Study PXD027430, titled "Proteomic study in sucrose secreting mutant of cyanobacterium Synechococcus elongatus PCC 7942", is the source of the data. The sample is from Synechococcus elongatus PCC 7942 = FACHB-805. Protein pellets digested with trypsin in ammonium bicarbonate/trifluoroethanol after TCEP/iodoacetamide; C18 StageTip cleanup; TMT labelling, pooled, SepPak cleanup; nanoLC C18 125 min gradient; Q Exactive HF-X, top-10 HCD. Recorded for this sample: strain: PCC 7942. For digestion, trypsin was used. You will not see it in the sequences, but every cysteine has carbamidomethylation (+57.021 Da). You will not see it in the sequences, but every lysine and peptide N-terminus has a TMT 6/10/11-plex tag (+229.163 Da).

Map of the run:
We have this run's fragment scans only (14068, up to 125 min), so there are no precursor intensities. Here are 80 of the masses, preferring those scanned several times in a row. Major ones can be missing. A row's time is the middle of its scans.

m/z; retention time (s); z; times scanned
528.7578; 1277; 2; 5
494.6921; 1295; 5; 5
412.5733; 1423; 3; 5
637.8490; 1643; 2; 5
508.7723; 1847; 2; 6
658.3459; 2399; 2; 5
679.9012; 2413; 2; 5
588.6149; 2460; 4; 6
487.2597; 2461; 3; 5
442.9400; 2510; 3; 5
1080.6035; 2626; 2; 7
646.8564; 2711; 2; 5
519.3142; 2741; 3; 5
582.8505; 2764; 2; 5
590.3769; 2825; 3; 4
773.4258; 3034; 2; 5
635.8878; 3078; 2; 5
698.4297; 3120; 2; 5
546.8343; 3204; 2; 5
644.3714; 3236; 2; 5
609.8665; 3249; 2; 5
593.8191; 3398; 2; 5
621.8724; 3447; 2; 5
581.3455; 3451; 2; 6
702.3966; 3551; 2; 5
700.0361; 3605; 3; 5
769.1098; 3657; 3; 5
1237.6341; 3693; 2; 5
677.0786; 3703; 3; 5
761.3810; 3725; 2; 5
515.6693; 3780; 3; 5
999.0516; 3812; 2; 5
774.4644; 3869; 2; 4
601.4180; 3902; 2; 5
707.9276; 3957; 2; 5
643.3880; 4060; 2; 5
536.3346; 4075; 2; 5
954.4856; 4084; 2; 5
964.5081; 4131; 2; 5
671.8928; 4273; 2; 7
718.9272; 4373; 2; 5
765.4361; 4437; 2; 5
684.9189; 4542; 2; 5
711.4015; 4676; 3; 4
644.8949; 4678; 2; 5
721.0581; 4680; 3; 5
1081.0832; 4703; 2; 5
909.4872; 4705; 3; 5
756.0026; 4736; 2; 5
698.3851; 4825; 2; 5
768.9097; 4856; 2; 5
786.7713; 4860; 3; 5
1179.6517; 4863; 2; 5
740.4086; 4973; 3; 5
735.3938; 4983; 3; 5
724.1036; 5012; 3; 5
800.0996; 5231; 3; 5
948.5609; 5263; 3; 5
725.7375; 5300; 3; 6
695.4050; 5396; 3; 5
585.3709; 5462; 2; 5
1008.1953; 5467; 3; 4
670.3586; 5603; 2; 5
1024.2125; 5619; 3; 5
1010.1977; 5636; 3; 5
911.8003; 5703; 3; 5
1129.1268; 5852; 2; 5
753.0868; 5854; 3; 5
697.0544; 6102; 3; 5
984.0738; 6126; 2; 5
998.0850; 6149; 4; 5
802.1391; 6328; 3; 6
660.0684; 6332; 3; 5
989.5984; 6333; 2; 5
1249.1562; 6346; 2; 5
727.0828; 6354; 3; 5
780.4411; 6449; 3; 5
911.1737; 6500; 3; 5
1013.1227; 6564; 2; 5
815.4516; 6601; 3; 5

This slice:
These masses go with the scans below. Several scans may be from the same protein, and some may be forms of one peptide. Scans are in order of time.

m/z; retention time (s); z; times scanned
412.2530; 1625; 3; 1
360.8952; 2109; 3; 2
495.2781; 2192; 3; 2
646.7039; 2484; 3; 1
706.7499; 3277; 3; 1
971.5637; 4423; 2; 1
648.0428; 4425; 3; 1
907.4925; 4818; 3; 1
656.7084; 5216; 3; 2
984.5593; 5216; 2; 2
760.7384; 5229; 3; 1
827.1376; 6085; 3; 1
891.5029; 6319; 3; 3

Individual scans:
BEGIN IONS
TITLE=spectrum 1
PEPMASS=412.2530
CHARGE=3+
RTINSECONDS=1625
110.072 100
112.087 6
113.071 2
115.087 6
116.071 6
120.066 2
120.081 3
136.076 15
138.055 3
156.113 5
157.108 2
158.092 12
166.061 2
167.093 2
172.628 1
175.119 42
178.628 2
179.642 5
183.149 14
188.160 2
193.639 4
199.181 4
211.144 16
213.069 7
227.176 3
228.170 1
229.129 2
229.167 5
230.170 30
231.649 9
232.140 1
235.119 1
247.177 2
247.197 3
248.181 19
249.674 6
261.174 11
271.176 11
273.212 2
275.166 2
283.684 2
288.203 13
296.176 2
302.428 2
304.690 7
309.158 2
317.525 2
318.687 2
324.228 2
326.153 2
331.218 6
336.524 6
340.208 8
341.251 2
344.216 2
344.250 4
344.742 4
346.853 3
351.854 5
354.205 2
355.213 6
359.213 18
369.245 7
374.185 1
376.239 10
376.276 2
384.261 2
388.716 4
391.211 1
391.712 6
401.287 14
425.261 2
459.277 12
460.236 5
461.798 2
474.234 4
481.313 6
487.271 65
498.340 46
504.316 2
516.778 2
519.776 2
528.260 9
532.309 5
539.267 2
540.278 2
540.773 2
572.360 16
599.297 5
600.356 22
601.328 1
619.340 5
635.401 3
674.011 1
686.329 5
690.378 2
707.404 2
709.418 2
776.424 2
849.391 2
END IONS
Annotated peaks: {"y1": 175.119, "y2": 288.203, "y3": 401.287, "y4": 498.340, "y4++": 249.674, "y5": 635.401, "b1": 359.213, "b2": 487.271, "b3": 600.356, "y1-H2O": 157.108, "y1-NH3": 158.092, "y2-NH3": 271.176, "y3-NH3": 384.261, "y4-NH3": 481.313, "a1": 331.218, "a2": 459.277, "a3": 572.360, "PL-CO internal": 183.149, "LI-CO internal": 199.181, "PL internal": 211.144, "LI internal": 227.176, "HP internal": 235.119, "PLI internal": 324.228, "immonium H": 110.072, "immonium R-NH3": 112.087, "cleaved tag": 230.170}
Candidates:
* EQLHPLIR (0.99)

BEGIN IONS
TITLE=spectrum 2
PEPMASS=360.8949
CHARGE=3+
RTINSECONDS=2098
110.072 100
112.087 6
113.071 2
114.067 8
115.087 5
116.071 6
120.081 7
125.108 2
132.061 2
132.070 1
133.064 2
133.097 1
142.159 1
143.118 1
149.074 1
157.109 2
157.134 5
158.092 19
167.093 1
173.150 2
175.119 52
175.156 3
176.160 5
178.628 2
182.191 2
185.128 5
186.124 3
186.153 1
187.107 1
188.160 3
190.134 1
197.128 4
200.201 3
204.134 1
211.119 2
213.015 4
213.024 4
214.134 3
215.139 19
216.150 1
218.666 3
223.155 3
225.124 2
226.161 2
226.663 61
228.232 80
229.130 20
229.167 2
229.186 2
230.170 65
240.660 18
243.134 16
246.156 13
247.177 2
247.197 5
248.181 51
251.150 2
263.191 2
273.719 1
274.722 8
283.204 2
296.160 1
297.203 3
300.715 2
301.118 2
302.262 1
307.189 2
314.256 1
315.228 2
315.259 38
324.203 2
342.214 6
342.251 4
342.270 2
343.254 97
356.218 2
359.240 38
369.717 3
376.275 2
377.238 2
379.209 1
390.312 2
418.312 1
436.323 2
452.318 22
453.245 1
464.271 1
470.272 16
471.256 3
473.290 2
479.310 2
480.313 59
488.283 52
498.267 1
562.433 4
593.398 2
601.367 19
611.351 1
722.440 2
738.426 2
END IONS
Annotated peaks: {"y1": 175.119, "y2": 246.156, "y3": 359.240, "y4": 488.283, "y5": 601.367, "y6": 738.426, "y6++": 369.717, "b1": 343.254, "b2": 480.313, "b2++": 240.660, "b3": 593.398, "b3++": 297.203, "b4": 722.440, "y1-H2O": 157.109, "y1-NH3": 158.092, "y2-NH3": 229.130, "y3-NH3": 342.214, "y4-H2O": 470.272, "y4-NH3": 471.256, "a1": 315.259, "a2": 452.318, "LA-CO internal": 157.134, "LA internal": 185.128, "LE-CO internal": 215.139, "HL-CO internal": 223.155, "LE-H2O internal": 225.124, "LE internal": 243.134, "HL internal": 251.150, "LEL internal": 356.218, "immonium H": 110.072, "immonium R-NH3": 112.087, "cleaved tag": 230.170}
Candidates:
* LHLELAR (0.99)

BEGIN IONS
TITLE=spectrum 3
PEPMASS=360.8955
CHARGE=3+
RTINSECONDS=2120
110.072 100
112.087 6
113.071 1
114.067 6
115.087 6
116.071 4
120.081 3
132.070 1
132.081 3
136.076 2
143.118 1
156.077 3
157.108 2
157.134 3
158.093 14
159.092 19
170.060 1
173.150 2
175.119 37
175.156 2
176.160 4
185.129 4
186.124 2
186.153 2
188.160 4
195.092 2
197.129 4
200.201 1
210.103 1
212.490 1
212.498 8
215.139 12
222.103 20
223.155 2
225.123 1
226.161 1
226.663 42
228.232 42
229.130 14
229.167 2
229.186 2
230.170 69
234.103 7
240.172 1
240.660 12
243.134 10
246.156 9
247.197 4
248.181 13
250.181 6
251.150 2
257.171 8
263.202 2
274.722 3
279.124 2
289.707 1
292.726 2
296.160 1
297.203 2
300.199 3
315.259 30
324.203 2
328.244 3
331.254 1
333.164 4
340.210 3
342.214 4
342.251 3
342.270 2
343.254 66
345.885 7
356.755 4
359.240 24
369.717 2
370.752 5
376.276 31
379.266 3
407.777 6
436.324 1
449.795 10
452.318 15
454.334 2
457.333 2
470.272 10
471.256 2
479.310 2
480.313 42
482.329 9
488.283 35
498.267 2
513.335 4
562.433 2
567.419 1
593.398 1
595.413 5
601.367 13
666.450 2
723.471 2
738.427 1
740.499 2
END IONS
The same precursor as scan 2 and at about the same time. Recurring here: that scan's b3++, y1, y2, y3, y4, y5, y6 and y6++.
Annotated peaks: {"y1": 175.119, "y2": 246.156, "y3": 359.240, "y4": 488.283, "y5": 601.367, "y6": 738.427, "y6++": 369.717, "b1": 343.254, "b2": 480.313, "b2++": 240.660, "b3": 593.398, "b3++": 297.203, "y1-H2O": 157.108, "y1-NH3": 158.093, "y2-NH3": 229.130, "y3-NH3": 342.214, "y4-H2O": 470.272, "y4-NH3": 471.256, "a1": 315.259, "a2": 452.318, "LA-CO internal": 157.134, "LA internal": 185.129, "LE-CO internal": 215.139, "HL-CO internal": 223.155, "LE-H2O internal": 225.123, "LE internal": 243.134, "HL internal": 251.150, "immonium H": 110.072, "immonium R-NH3": 112.087, "cleaved tag": 230.170}
Candidates:
* LHLELAR (0.99)

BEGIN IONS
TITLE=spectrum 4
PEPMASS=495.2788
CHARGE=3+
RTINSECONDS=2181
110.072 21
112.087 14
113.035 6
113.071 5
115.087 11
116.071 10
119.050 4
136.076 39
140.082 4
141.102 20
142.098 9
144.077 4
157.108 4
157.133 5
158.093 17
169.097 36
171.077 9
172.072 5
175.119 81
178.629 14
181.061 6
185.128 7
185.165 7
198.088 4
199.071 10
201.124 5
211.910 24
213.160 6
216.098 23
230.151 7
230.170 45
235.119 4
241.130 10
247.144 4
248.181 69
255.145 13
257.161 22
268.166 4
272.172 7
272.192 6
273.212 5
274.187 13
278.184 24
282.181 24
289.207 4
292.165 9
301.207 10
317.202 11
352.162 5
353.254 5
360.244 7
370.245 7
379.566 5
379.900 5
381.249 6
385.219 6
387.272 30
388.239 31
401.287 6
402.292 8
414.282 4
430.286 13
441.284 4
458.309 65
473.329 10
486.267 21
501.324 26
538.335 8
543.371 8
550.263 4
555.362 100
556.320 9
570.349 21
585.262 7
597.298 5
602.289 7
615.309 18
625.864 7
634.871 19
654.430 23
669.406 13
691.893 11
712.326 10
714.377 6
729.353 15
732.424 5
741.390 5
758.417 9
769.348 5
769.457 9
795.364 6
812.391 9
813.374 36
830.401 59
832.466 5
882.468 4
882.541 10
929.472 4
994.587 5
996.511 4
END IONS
Annotated peaks: {"y1": 175.119, "y5": 501.324, "b1": 317.202, "b2": 430.286, "y1-H2O": 157.108, "y1-NH3": 158.093, "a1": 289.207, "a2": 402.292, "immonium R-NH3": 112.087, "cleaved tag": 230.170}
Candidates:
* SLTSSMFLAAAR (0.70)
* another sequence or form (0.30)

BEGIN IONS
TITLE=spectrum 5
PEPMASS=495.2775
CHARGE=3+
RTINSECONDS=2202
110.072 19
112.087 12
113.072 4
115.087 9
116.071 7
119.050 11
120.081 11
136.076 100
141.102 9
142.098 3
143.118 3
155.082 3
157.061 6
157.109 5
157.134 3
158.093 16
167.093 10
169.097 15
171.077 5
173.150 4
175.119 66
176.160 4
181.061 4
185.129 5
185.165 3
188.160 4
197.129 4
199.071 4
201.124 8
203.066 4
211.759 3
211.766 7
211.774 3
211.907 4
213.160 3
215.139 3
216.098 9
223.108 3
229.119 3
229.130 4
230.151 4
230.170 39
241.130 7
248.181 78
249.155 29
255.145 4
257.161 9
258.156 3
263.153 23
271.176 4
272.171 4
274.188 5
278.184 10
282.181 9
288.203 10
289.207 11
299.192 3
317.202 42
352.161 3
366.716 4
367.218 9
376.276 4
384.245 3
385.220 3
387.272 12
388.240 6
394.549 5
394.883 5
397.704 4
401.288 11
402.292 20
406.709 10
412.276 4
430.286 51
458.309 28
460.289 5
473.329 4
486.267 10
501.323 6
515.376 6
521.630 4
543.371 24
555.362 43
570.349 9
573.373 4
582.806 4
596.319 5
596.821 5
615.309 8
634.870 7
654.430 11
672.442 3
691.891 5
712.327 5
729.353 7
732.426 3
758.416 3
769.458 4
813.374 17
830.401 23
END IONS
Annotated peaks: {"y1": 175.119, "y5": 501.323, "b1": 317.202, "b2": 430.286, "y1-H2O": 157.109, "y1-NH3": 158.093, "y2-NH3": 229.130, "b2-H2O": 412.276, "a1": 289.207, "a2": 402.292, "immonium R-NH3": 112.087, "immonium F": 120.081, "cleaved tag": 230.170}
Candidates:
* SLTSSMFLAAAR (0.85)
* another sequence or form (0.15)

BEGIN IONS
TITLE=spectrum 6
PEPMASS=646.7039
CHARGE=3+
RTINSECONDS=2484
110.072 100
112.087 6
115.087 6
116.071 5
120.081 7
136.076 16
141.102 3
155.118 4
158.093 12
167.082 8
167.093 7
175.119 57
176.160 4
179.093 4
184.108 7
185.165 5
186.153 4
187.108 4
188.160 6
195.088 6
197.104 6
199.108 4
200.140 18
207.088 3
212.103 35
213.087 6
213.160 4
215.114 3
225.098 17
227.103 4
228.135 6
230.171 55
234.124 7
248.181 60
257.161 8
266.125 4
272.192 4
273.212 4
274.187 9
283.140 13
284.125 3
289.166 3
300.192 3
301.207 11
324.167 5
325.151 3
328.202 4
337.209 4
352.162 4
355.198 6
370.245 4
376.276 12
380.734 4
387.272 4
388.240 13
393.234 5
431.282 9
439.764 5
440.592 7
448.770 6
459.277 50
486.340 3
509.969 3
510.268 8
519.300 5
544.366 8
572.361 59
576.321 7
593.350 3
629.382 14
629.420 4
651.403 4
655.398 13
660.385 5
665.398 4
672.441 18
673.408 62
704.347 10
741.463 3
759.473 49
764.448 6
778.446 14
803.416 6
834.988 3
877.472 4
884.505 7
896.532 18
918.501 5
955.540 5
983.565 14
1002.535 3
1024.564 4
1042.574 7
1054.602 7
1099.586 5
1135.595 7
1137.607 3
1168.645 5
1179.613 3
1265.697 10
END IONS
Annotated peaks: {"y1": 175.119, "y2": 274.187, "y3": 387.272, "y4": 486.340, "y6": 672.441, "y7": 759.473, "y8": 896.532, "y8++": 448.770, "y9": 983.565, "y10": 1054.602, "y11": 1168.645, "y12": 1265.697, "b1": 301.207, "b2": 388.240, "b3": 459.277, "b4": 572.361, "b5": 673.408, "b7": 884.505, "b8": 955.540, "b9": 1042.574, "y1-NH3": 158.093, "y2-NH3": 257.161, "y3-NH3": 370.245, "y7-H2O": 741.463, "y8-H2O++": 439.764, "b5-H2O": 655.398, "b9-H2O": 1024.564, "a1": 273.212, "a3": 431.282, "a4": 544.366, "PN-CO internal": 184.108, "VL-CO internal": 185.165, "SV internal": 187.108, "SH-CO internal": 197.104, "TP internal": 199.108, "SH-H2O internal": 207.088, "PN internal": 212.103, "VL internal": 213.160, "SH internal": 225.098, "PNA internal": 283.140, "SVL internal": 300.192, "HSV internal": 324.167, "immonium H": 110.072, "immonium R-NH3": 112.087, "cleaved tag": 230.171}
Candidates:
* ASALTPNASHSVSVLVR (0.99)

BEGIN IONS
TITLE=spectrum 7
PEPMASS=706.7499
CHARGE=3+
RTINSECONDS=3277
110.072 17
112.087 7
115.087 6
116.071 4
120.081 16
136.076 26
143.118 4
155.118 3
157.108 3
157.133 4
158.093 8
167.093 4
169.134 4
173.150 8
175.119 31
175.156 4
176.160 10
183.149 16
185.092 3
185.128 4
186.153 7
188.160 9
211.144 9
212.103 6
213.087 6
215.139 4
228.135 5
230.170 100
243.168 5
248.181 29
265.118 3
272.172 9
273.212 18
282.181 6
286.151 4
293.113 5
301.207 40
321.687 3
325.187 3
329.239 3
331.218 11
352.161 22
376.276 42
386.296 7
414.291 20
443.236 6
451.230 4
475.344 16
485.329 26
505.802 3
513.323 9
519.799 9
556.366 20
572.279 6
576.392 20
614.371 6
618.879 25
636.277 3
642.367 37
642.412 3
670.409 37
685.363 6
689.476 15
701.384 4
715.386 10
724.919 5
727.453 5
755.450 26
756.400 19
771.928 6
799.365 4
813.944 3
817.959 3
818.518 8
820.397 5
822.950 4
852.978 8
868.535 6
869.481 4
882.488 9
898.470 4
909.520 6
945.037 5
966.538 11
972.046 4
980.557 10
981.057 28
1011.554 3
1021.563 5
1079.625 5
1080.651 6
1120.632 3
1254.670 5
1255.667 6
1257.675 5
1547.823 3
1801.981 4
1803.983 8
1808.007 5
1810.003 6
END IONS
Annotated peaks: {"y1": 376.276, "y2": 475.344, "y3": 576.392, "y4": 689.476, "y5": 818.518, "y7": 1080.651, "y8++": 618.879, "y10++": 724.919, "y13++": 852.978, "y14++": 909.520, "b1": 301.207, "b2": 414.291, "b3": 485.329, "b4": 556.366, "b5": 670.409, "b7": 882.488, "b8++": 519.799, "b11++": 715.386, "b12++": 771.928, "b8-NH3": 1021.563, "b9-NH3": 1120.632, "b13-NH3++": 813.944, "a1": 273.212, "a2": 386.296, "a5": 642.412, "immonium R-NH3": 112.087, "immonium Y": 136.076, "cleaved tag": 230.170}
Candidates:
* AIAANPDRVYELTVK (0.99)

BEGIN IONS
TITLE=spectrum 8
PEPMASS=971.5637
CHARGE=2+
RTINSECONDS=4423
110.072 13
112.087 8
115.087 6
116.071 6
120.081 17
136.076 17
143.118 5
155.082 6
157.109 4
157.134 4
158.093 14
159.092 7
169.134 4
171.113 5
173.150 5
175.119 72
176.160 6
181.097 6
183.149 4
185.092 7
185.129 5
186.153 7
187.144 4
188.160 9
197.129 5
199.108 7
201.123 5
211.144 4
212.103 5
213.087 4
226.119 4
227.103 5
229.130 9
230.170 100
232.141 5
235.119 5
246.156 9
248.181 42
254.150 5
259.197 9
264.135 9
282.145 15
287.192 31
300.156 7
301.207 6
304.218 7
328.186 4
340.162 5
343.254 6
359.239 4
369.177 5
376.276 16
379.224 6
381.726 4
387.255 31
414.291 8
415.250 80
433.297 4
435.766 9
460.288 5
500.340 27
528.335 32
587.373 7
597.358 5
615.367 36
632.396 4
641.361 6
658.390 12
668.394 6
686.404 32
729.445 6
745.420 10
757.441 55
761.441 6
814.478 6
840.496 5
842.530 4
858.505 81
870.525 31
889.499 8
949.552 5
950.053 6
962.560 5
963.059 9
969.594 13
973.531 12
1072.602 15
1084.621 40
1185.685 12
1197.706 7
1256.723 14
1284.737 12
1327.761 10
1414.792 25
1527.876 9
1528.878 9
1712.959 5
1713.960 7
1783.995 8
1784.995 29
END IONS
Annotated peaks: {"y1": 175.119, "y2": 246.156, "y3": 359.239, "y4": 460.288, "y6": 658.390, "y7": 745.420, "y8": 858.505, "y9": 973.531, "y10": 1072.602, "y11": 1185.685, "y12": 1256.723, "y13": 1327.761, "y14": 1414.792, "y15": 1527.876, "b1": 287.192, "b2": 415.250, "b3": 528.335, "b4": 615.367, "b5": 686.404, "b6": 757.441, "b7": 870.525, "b8": 969.594, "b9": 1084.621, "b10": 1197.706, "b11": 1284.737, "y1-H2O": 157.109, "y1-NH3": 158.093, "y2-NH3": 229.130, "y6-NH3": 641.361, "y8-H2O": 840.496, "b4-H2O": 597.358, "b5-H2O": 668.394, "a1": 259.197, "a2": 387.255, "a3": 500.340, "a4": 587.373, "a6": 729.445, "a7": 842.530, "p-H2O++": 962.560, "p-NH3++": 963.059, "AI-CO internal": 157.134, "PT-CO internal": 171.113, "PT-H2O internal": 181.097, "SP internal": 185.092, "AI internal": 185.129, "PT internal": 199.108, "IS internal": 201.123, "PTT-H2O internal": 282.145, "PTT internal": 300.156, "IVD internal": 328.186, "immonium R-NH3": 112.087, "cleaved tag": 230.170, "y15 isotope": 1528.878}
Candidates:
* GQISAAIVDLSPTTIAR (0.99)

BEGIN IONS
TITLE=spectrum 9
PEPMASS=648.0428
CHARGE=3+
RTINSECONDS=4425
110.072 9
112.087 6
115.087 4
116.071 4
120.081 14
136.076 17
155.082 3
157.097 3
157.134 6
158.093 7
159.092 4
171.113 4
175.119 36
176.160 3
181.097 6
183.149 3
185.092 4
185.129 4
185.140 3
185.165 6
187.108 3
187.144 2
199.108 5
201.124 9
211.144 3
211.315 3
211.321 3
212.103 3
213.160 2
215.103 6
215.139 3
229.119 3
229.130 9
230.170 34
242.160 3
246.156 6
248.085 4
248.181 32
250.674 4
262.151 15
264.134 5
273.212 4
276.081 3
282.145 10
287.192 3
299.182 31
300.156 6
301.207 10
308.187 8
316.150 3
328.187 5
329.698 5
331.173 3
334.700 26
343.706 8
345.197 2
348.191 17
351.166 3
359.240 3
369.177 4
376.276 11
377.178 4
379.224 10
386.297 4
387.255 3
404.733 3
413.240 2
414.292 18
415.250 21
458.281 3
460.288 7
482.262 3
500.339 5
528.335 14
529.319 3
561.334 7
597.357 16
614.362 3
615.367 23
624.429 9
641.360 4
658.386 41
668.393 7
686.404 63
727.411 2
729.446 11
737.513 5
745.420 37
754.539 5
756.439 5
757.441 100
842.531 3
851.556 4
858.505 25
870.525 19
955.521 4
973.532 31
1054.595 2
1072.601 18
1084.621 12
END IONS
The same neutral mass as scan 8, at another charge and at about the same time. Shared peaks include scan 8's y2, y3, y4, y6, y7, y8, y9 and y10.
Annotated peaks: {"y1": 175.119, "y2": 246.156, "y3": 359.240, "y4": 460.288, "y5": 561.334, "y6": 658.386, "y6++": 329.698, "y7": 745.420, "y8": 858.505, "y9": 973.532, "y10": 1072.601, "b1": 287.192, "b2": 415.250, "b3": 528.335, "b4": 615.367, "b5": 686.404, "b6": 757.441, "b7": 870.525, "b9": 1084.621, "y1-NH3": 158.093, "y2-NH3": 229.130, "y6-NH3": 641.360, "y7-H2O": 727.411, "y9-H2O": 955.521, "y10-H2O": 1054.595, "b4-H2O": 597.357, "b5-H2O": 668.393, "a2": 387.255, "a3": 500.339, "a6": 729.446, "a7": 842.531, "SP-CO internal": 157.097, "AI-CO internal": 157.134, "PT-CO internal": 171.113, "PT-H2O internal": 181.097, "SP internal": 185.092, "AI internal": 185.129, "IV-CO internal": 185.165, "VD-CO internal": 187.108, "TI-CO internal": 187.144, "PT internal": 199.108, "IS internal": 201.124, "IV internal": 213.160, "VD internal": 215.103, "TI internal": 215.139, "DL internal": 229.119, "PTT-H2O internal": 282.145, "PTT internal": 300.156, "DLS internal": 316.150, "IVD internal": 328.187, "PTTI internal": 413.240, "immonium R-NH3": 112.087, "cleaved tag": 230.170}
Candidates:
* GQISAAIVDLSPTTIAR (0.99)

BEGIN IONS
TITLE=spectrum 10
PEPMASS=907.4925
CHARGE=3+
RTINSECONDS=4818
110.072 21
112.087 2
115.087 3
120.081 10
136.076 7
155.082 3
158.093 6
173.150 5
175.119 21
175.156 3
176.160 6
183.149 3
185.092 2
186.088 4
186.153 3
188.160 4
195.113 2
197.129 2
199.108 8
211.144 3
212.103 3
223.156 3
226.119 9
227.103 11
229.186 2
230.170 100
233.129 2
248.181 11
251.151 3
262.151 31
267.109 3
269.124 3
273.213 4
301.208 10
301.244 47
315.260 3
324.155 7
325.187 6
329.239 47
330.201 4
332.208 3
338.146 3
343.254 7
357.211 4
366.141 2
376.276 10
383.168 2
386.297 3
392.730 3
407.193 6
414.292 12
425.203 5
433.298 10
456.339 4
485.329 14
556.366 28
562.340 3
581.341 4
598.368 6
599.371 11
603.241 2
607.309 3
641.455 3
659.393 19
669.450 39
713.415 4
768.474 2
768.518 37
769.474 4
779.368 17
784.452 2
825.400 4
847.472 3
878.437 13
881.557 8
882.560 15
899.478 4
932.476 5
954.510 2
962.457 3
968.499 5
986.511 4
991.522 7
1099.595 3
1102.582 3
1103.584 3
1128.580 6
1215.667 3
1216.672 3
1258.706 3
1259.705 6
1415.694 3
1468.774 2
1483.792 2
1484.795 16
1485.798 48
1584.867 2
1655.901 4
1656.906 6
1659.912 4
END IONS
Annotated peaks: {"y1": 175.119, "y2": 262.151, "y7": 779.368, "y8": 878.437, "y9": 991.522, "y10": 1128.580, "y13": 1415.694, "b1": 301.208, "b2": 414.292, "b3": 485.329, "b4": 556.366, "b5": 669.450, "b6": 768.518, "y1-NH3": 158.093, "a1": 273.213, "a2": 386.297, "a5": 641.455, "PPE internal": 324.155, "AEH internal": 338.146, "PPET internal": 425.203, "immonium H": 110.072, "immonium R-NH3": 112.087, "immonium F": 120.081, "cleaved tag": 230.170}
Candidates:
* AIAALVPPETLSAEHIVPSAFDSR (0.90)
Likely co-fragmented peptide: VPEFNDLGLPQVVR [z=2] - y5 598.368, y7 768.474, y8 881.557, y13 1483.792

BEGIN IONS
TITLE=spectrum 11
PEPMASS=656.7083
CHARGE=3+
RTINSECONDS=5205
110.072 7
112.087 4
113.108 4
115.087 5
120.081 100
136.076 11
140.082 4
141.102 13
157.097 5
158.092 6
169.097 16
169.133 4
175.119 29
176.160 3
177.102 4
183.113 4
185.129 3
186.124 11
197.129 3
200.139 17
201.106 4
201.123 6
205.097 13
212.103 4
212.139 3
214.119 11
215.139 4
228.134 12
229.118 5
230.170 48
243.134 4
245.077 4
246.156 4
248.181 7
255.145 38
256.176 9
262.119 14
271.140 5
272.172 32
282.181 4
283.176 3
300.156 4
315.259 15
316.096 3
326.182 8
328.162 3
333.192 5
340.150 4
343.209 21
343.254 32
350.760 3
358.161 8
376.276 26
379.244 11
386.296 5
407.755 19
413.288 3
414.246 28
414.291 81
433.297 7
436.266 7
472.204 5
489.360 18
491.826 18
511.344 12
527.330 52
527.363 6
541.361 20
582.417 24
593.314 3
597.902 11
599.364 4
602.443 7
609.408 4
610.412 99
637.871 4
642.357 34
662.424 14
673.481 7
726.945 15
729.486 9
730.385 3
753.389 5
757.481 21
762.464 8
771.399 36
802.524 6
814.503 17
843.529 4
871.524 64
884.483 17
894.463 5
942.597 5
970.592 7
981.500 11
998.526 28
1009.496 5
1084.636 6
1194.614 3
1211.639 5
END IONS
Annotated peaks: {"y1": 175.119, "y2": 272.172, "y3": 343.209, "y4": 414.246, "y5": 527.330, "y6": 642.357, "y7": 771.399, "y8": 884.483, "y9": 998.526, "y12": 1211.639, "b1": 343.254, "b2": 414.291, "b3": 511.344, "b4": 610.412, "b5": 757.481, "b6": 814.503, "b7": 871.524, "b8": 970.592, "b9": 1084.636, "y1-NH3": 158.092, "y2-NH3": 255.145, "y3-NH3": 326.182, "y7-H2O": 753.389, "y9-NH3": 981.500, "y12-NH3": 1194.614, "a1": 315.259, "a2": 386.296, "a4": 582.417, "a5": 729.486, "a7": 843.529, "a8": 942.597, "AP-CO internal": 141.102, "GV internal": 157.097, "AP internal": 169.097, "PV-CO internal": 169.133, "FG-CO internal": 177.102, "IA internal": 185.129, "VN-CO internal": 186.124, "PV internal": 197.129, "NL-CO internal": 200.139, "DI-CO internal": 201.123, "FG internal": 205.097, "VN internal": 214.119, "LE-CO internal": 215.139, "NL internal": 228.134, "DI internal": 229.118, "LE internal": 243.134, "ED internal": 245.077, "FGG internal": 262.119, "GVN internal": 271.140, "DIA internal": 300.156, "GGVN internal": 328.162, "LED-H2O internal": 340.150, "LED internal": 358.161, "NLED internal": 472.204, "immonium R-NH3": 112.087, "immonium F": 120.081, "cleaved tag": 230.170}
Candidates:
* IAPVFGGVNLEDIAAPR (0.99)

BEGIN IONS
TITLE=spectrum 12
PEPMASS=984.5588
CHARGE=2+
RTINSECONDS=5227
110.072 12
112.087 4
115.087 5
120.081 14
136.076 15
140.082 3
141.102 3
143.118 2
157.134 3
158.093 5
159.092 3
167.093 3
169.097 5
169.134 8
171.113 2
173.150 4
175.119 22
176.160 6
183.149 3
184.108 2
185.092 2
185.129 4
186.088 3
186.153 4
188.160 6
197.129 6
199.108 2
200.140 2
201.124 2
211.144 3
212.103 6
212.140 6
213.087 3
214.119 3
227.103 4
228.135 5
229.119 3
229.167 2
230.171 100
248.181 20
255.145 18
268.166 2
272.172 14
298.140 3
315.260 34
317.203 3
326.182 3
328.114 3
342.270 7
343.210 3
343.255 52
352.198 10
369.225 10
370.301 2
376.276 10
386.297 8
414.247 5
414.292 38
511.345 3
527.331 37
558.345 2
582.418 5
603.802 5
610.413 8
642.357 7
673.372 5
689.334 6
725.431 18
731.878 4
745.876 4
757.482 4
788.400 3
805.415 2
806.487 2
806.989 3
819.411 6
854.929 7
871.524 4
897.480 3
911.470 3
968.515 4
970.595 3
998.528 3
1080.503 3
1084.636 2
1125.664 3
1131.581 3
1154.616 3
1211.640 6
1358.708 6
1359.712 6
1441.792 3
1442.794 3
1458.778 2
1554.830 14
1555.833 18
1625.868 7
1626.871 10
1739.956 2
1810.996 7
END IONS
Same neutral mass as scan 11, in a different charge state and at about the same time. Shared peaks include scan 11's y1, y2, y3, y4, y5, y6, y9 and y12.
Annotated peaks: {"y1": 175.119, "y2": 272.172, "y3": 343.210, "y4": 414.247, "y5": 527.331, "y6": 642.357, "y9": 998.528, "y11": 1154.616, "y12": 1211.640, "y13": 1358.708, "y15": 1554.830, "y16": 1625.868, "b1": 343.255, "b2": 414.292, "b3": 511.345, "b4": 610.413, "b5": 757.482, "b7": 871.524, "b8": 970.595, "b9": 1084.636, "b12": 1441.792, "y1-NH3": 158.093, "y2-NH3": 255.145, "y3-NH3": 326.182, "a1": 315.260, "a2": 386.297, "a4": 582.418, "AP-CO internal": 141.102, "IA-CO internal": 157.134, "AP internal": 169.097, "PV-CO internal": 169.134, "IA internal": 185.129, "PV internal": 197.129, "NL-CO internal": 200.140, "DI-CO internal": 201.124, "VN internal": 214.119, "NL internal": 228.135, "DI internal": 229.119, "APV internal": 268.166, "immonium R-NH3": 112.087, "immonium F": 120.081, "cleaved tag": 230.171, "y13 isotope": 1359.712, "b12 isotope": 1442.794, "y15 isotope": 1555.833, "y16 isotope": 1626.871}
Candidates:
* IAPVFGGVNLEDIAAPR (0.99)

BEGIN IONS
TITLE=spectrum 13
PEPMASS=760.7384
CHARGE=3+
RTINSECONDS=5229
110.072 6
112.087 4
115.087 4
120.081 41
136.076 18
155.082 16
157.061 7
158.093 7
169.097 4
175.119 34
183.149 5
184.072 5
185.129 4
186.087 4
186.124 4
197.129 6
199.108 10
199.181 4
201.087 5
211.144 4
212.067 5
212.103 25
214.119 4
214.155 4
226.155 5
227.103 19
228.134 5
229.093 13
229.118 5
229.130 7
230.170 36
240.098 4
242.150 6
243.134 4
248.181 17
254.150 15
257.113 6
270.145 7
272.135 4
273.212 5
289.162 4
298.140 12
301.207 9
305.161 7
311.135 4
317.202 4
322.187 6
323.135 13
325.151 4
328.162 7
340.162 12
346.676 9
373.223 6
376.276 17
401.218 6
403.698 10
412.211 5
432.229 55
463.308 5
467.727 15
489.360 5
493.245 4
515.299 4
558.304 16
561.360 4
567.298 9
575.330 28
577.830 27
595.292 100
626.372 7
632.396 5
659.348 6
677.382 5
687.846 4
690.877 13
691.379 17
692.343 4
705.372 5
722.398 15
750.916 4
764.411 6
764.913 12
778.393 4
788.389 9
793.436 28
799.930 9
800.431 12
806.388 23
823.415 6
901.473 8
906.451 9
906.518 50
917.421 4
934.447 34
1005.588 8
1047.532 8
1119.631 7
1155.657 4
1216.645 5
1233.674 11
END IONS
Annotated peaks: {"y1": 175.119, "y2": 322.187, "y5": 575.330, "y6": 722.398, "y7": 793.436, "y8": 906.518, "y9": 1005.588, "y10": 1119.631, "y11": 1233.674, "b1": 317.202, "b2": 432.229, "b3": 595.292, "b4": 692.343, "b5": 806.388, "b6": 934.447, "b7": 1047.532, "y1-NH3": 158.093, "y2-NH3": 305.161, "y5-NH3": 558.304, "y6-NH3": 705.372, "y11-NH3": 1216.645, "b6-NH3": 917.421, "a3": 567.298, "a5": 778.393, "a6": 906.451, "PG internal": 155.082, "LA internal": 185.129, "NV-CO internal": 186.124, "PN internal": 212.103, "NV internal": 214.119, "QI-CO internal": 214.155, "IN internal": 228.134, "NN internal": 229.093, "QI internal": 242.150, "PGV internal": 254.150, "NNV internal": 328.162, "PNQ internal": 340.162, "FPGV internal": 401.218, "immonium R-NH3": 112.087, "immonium F": 120.081, "immonium Y": 136.076, "cleaved tag": 230.170}
Candidates:
* SDYPNQINNVLAFPGVFR (0.99)

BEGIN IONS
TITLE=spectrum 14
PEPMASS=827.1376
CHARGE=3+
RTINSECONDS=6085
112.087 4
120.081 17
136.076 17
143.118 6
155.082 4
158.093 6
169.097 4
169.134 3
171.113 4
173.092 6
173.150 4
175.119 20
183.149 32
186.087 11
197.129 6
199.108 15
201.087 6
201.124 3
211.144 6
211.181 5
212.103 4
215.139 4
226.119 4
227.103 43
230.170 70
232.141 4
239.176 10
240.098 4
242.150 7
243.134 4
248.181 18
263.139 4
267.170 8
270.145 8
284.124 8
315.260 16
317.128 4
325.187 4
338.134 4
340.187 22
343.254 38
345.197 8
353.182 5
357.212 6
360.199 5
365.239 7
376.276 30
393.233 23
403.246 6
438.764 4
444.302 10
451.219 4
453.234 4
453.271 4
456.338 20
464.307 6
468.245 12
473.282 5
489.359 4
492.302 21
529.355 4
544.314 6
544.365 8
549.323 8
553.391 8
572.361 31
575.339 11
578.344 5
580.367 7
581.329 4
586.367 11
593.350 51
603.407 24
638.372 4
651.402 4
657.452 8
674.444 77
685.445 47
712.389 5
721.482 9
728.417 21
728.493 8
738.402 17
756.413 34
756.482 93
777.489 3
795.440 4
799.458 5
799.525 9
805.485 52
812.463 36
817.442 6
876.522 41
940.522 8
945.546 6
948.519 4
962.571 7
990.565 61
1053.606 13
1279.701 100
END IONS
Annotated peaks: {"y1": 175.119, "y2": 232.141, "y3": 360.199, "y4": 473.282, "y5": 586.367, "y7": 812.463, "y8": 940.522, "y9": 1053.606, "y11": 1279.701, "b1": 343.254, "b2": 456.338, "b3": 603.407, "b4": 674.444, "b5": 805.485, "b6": 876.522, "b7": 990.565, "y1-NH3": 158.093, "y7-NH3": 795.440, "a1": 315.260, "a5": 777.489, "a7": 962.571, "MAN internal": 317.128, "NPI internal": 325.187, "IPE internal": 340.187, "IPEI internal": 453.271, "PEIQ internal": 468.245, "PELIQ internal": 581.329, "immonium R-NH3": 112.087, "immonium F": 120.081, "cleaved tag": 230.170}
Candidates:
* IIFAMANPIPEIQPELIQGR (0.99)

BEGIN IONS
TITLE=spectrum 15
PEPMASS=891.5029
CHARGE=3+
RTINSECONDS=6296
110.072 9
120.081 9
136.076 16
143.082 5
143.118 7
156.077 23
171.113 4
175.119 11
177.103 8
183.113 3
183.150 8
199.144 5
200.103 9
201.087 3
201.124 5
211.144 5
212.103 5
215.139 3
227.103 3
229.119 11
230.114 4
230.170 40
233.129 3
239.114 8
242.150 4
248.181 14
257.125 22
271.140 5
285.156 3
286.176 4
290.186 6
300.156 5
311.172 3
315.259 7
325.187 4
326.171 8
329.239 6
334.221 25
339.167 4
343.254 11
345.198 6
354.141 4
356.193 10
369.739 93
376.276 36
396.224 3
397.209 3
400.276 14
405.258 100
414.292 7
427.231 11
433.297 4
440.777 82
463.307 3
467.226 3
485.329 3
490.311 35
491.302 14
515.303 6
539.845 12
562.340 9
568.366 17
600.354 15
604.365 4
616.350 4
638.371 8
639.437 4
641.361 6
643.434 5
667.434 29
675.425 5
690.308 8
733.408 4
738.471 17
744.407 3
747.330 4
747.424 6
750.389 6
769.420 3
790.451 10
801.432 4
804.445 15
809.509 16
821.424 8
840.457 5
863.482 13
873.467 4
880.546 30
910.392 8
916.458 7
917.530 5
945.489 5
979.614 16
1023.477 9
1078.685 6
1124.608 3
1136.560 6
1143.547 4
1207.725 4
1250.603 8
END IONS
Annotated peaks: {"y1": 156.077, "y2": 257.125, "y3": 356.193, "y4": 427.231, "y6": 641.361, "y7": 769.420, "y8": 840.457, "y11": 1124.608, "b1": 329.239, "b2": 400.276, "b4": 568.366, "b5": 667.434, "b6": 738.471, "b7": 809.509, "b8": 880.546, "b9": 979.614, "b10": 1078.685, "b11": 1207.725, "y2-H2O": 239.114, "a5": 639.437, "AVA internal": 242.150, "AAQ internal": 271.140, "NGL internal": 285.156, "TLA internal": 286.176, "VEA internal": 300.156, "immonium H": 110.072, "cleaved tag": 230.170}
Candidates:
* VAPAVAAAVVEAAQANGLAQTLAVTH (0.99)

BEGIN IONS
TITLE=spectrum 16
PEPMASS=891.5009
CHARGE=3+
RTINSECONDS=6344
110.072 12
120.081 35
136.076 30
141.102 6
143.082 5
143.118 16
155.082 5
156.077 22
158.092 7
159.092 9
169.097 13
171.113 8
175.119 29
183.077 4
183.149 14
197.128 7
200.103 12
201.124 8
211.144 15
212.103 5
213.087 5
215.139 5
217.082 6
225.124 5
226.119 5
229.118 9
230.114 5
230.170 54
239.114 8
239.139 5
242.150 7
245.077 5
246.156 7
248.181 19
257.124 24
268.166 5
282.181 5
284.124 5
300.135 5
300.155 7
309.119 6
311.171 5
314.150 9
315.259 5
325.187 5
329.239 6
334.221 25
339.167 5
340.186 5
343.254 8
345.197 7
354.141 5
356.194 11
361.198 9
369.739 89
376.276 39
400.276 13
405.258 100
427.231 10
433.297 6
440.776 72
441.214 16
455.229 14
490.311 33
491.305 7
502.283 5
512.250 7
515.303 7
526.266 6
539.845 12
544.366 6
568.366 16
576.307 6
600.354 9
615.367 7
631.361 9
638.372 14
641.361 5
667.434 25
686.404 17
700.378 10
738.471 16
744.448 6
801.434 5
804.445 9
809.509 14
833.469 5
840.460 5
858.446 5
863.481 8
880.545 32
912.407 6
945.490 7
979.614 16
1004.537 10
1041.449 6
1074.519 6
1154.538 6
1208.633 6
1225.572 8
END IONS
Same precursor as scan 15. Shared peaks include scan 15's b8, b9, y1, y2, y3, y4, y6 and y8.
Annotated peaks: {"y1": 156.077, "y2": 257.124, "y3": 356.194, "y4": 427.231, "y6": 641.361, "y8": 840.460, "b1": 329.239, "b2": 400.276, "b4": 568.366, "b5": 667.434, "b6": 738.471, "b7": 809.509, "b8": 880.545, "b9": 979.614, "y2-H2O": 239.114, "immonium H": 110.072, "cleaved tag": 230.170}
Candidates:
* VAPAVAAAVVEAAQANGLAQTLAVTH (0.99)

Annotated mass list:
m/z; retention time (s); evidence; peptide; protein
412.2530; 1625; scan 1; EQLHPLIR; pcyA
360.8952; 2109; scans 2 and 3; LHLELAR; pcyA
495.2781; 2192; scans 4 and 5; SLTSSMFLAAAR; Malate dehydrogenase (Oxaloacetate decarboxylating) (Q31NP2)
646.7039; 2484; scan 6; ASALTPNASHSVSVLVR; Malate dehydrogenase (Oxaloacetate decarboxylating) (Q31NP2)
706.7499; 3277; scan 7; AIAANPDRVYELTVK; Malate dehydrogenase (Oxaloacetate decarboxylating) (Q31NP2)
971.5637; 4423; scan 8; GQISAAIVDLSPTTIAR; pcyA
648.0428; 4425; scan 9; GQISAAIVDLSPTTIAR; pcyA
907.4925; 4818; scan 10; AIAALVPPETLSAEHIVPSAFDSR; Malate dehydrogenase (Oxaloacetate decarboxylating) (Q31NP2)
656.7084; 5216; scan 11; IAPVFGGVNLEDIAAPR; Malate dehydrogenase (Oxaloacetate decarboxylating) (Q31NP2)
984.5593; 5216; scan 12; IAPVFGGVNLEDIAAPR; Malate dehydrogenase (Oxaloacetate decarboxylating) (Q31NP2)
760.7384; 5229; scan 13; SDYPNQINNVLAFPGVFR; Malate dehydrogenase (Oxaloacetate decarboxylating) (Q31NP2)
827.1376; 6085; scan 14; IIFAMANPIPEIQPELIQGR; Malate dehydrogenase (Oxaloacetate decarboxylating) (Q31NP2)
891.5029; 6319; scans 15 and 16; VAPAVAAAVVEAAQANGLAQTLAVTH; Malate dehydrogenase (Oxaloacetate decarboxylating) (Q31NP2)

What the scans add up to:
- Scans 1, 2, 3, 8 and 9: 3 peptides of Phycocyanobilin:ferredoxin oxidoreductase (pcyA, Q8KPS9). These scans cover residues 11-18, 71-77 and 109-125 of its 248 residues.
- Scans 5, 6, 7, 10, 11, 12, 13, 14, 15 and 16: 8 peptides of Malate dehydrogenase (Oxaloacetate decarboxylating) (Synpcc7942_1297, Q31NP2). These scans cover residues 2-18, 126-140, 203-219, 354-373, 382-399 and 408-469 of its 469 residues. Scan 4 may belong here too.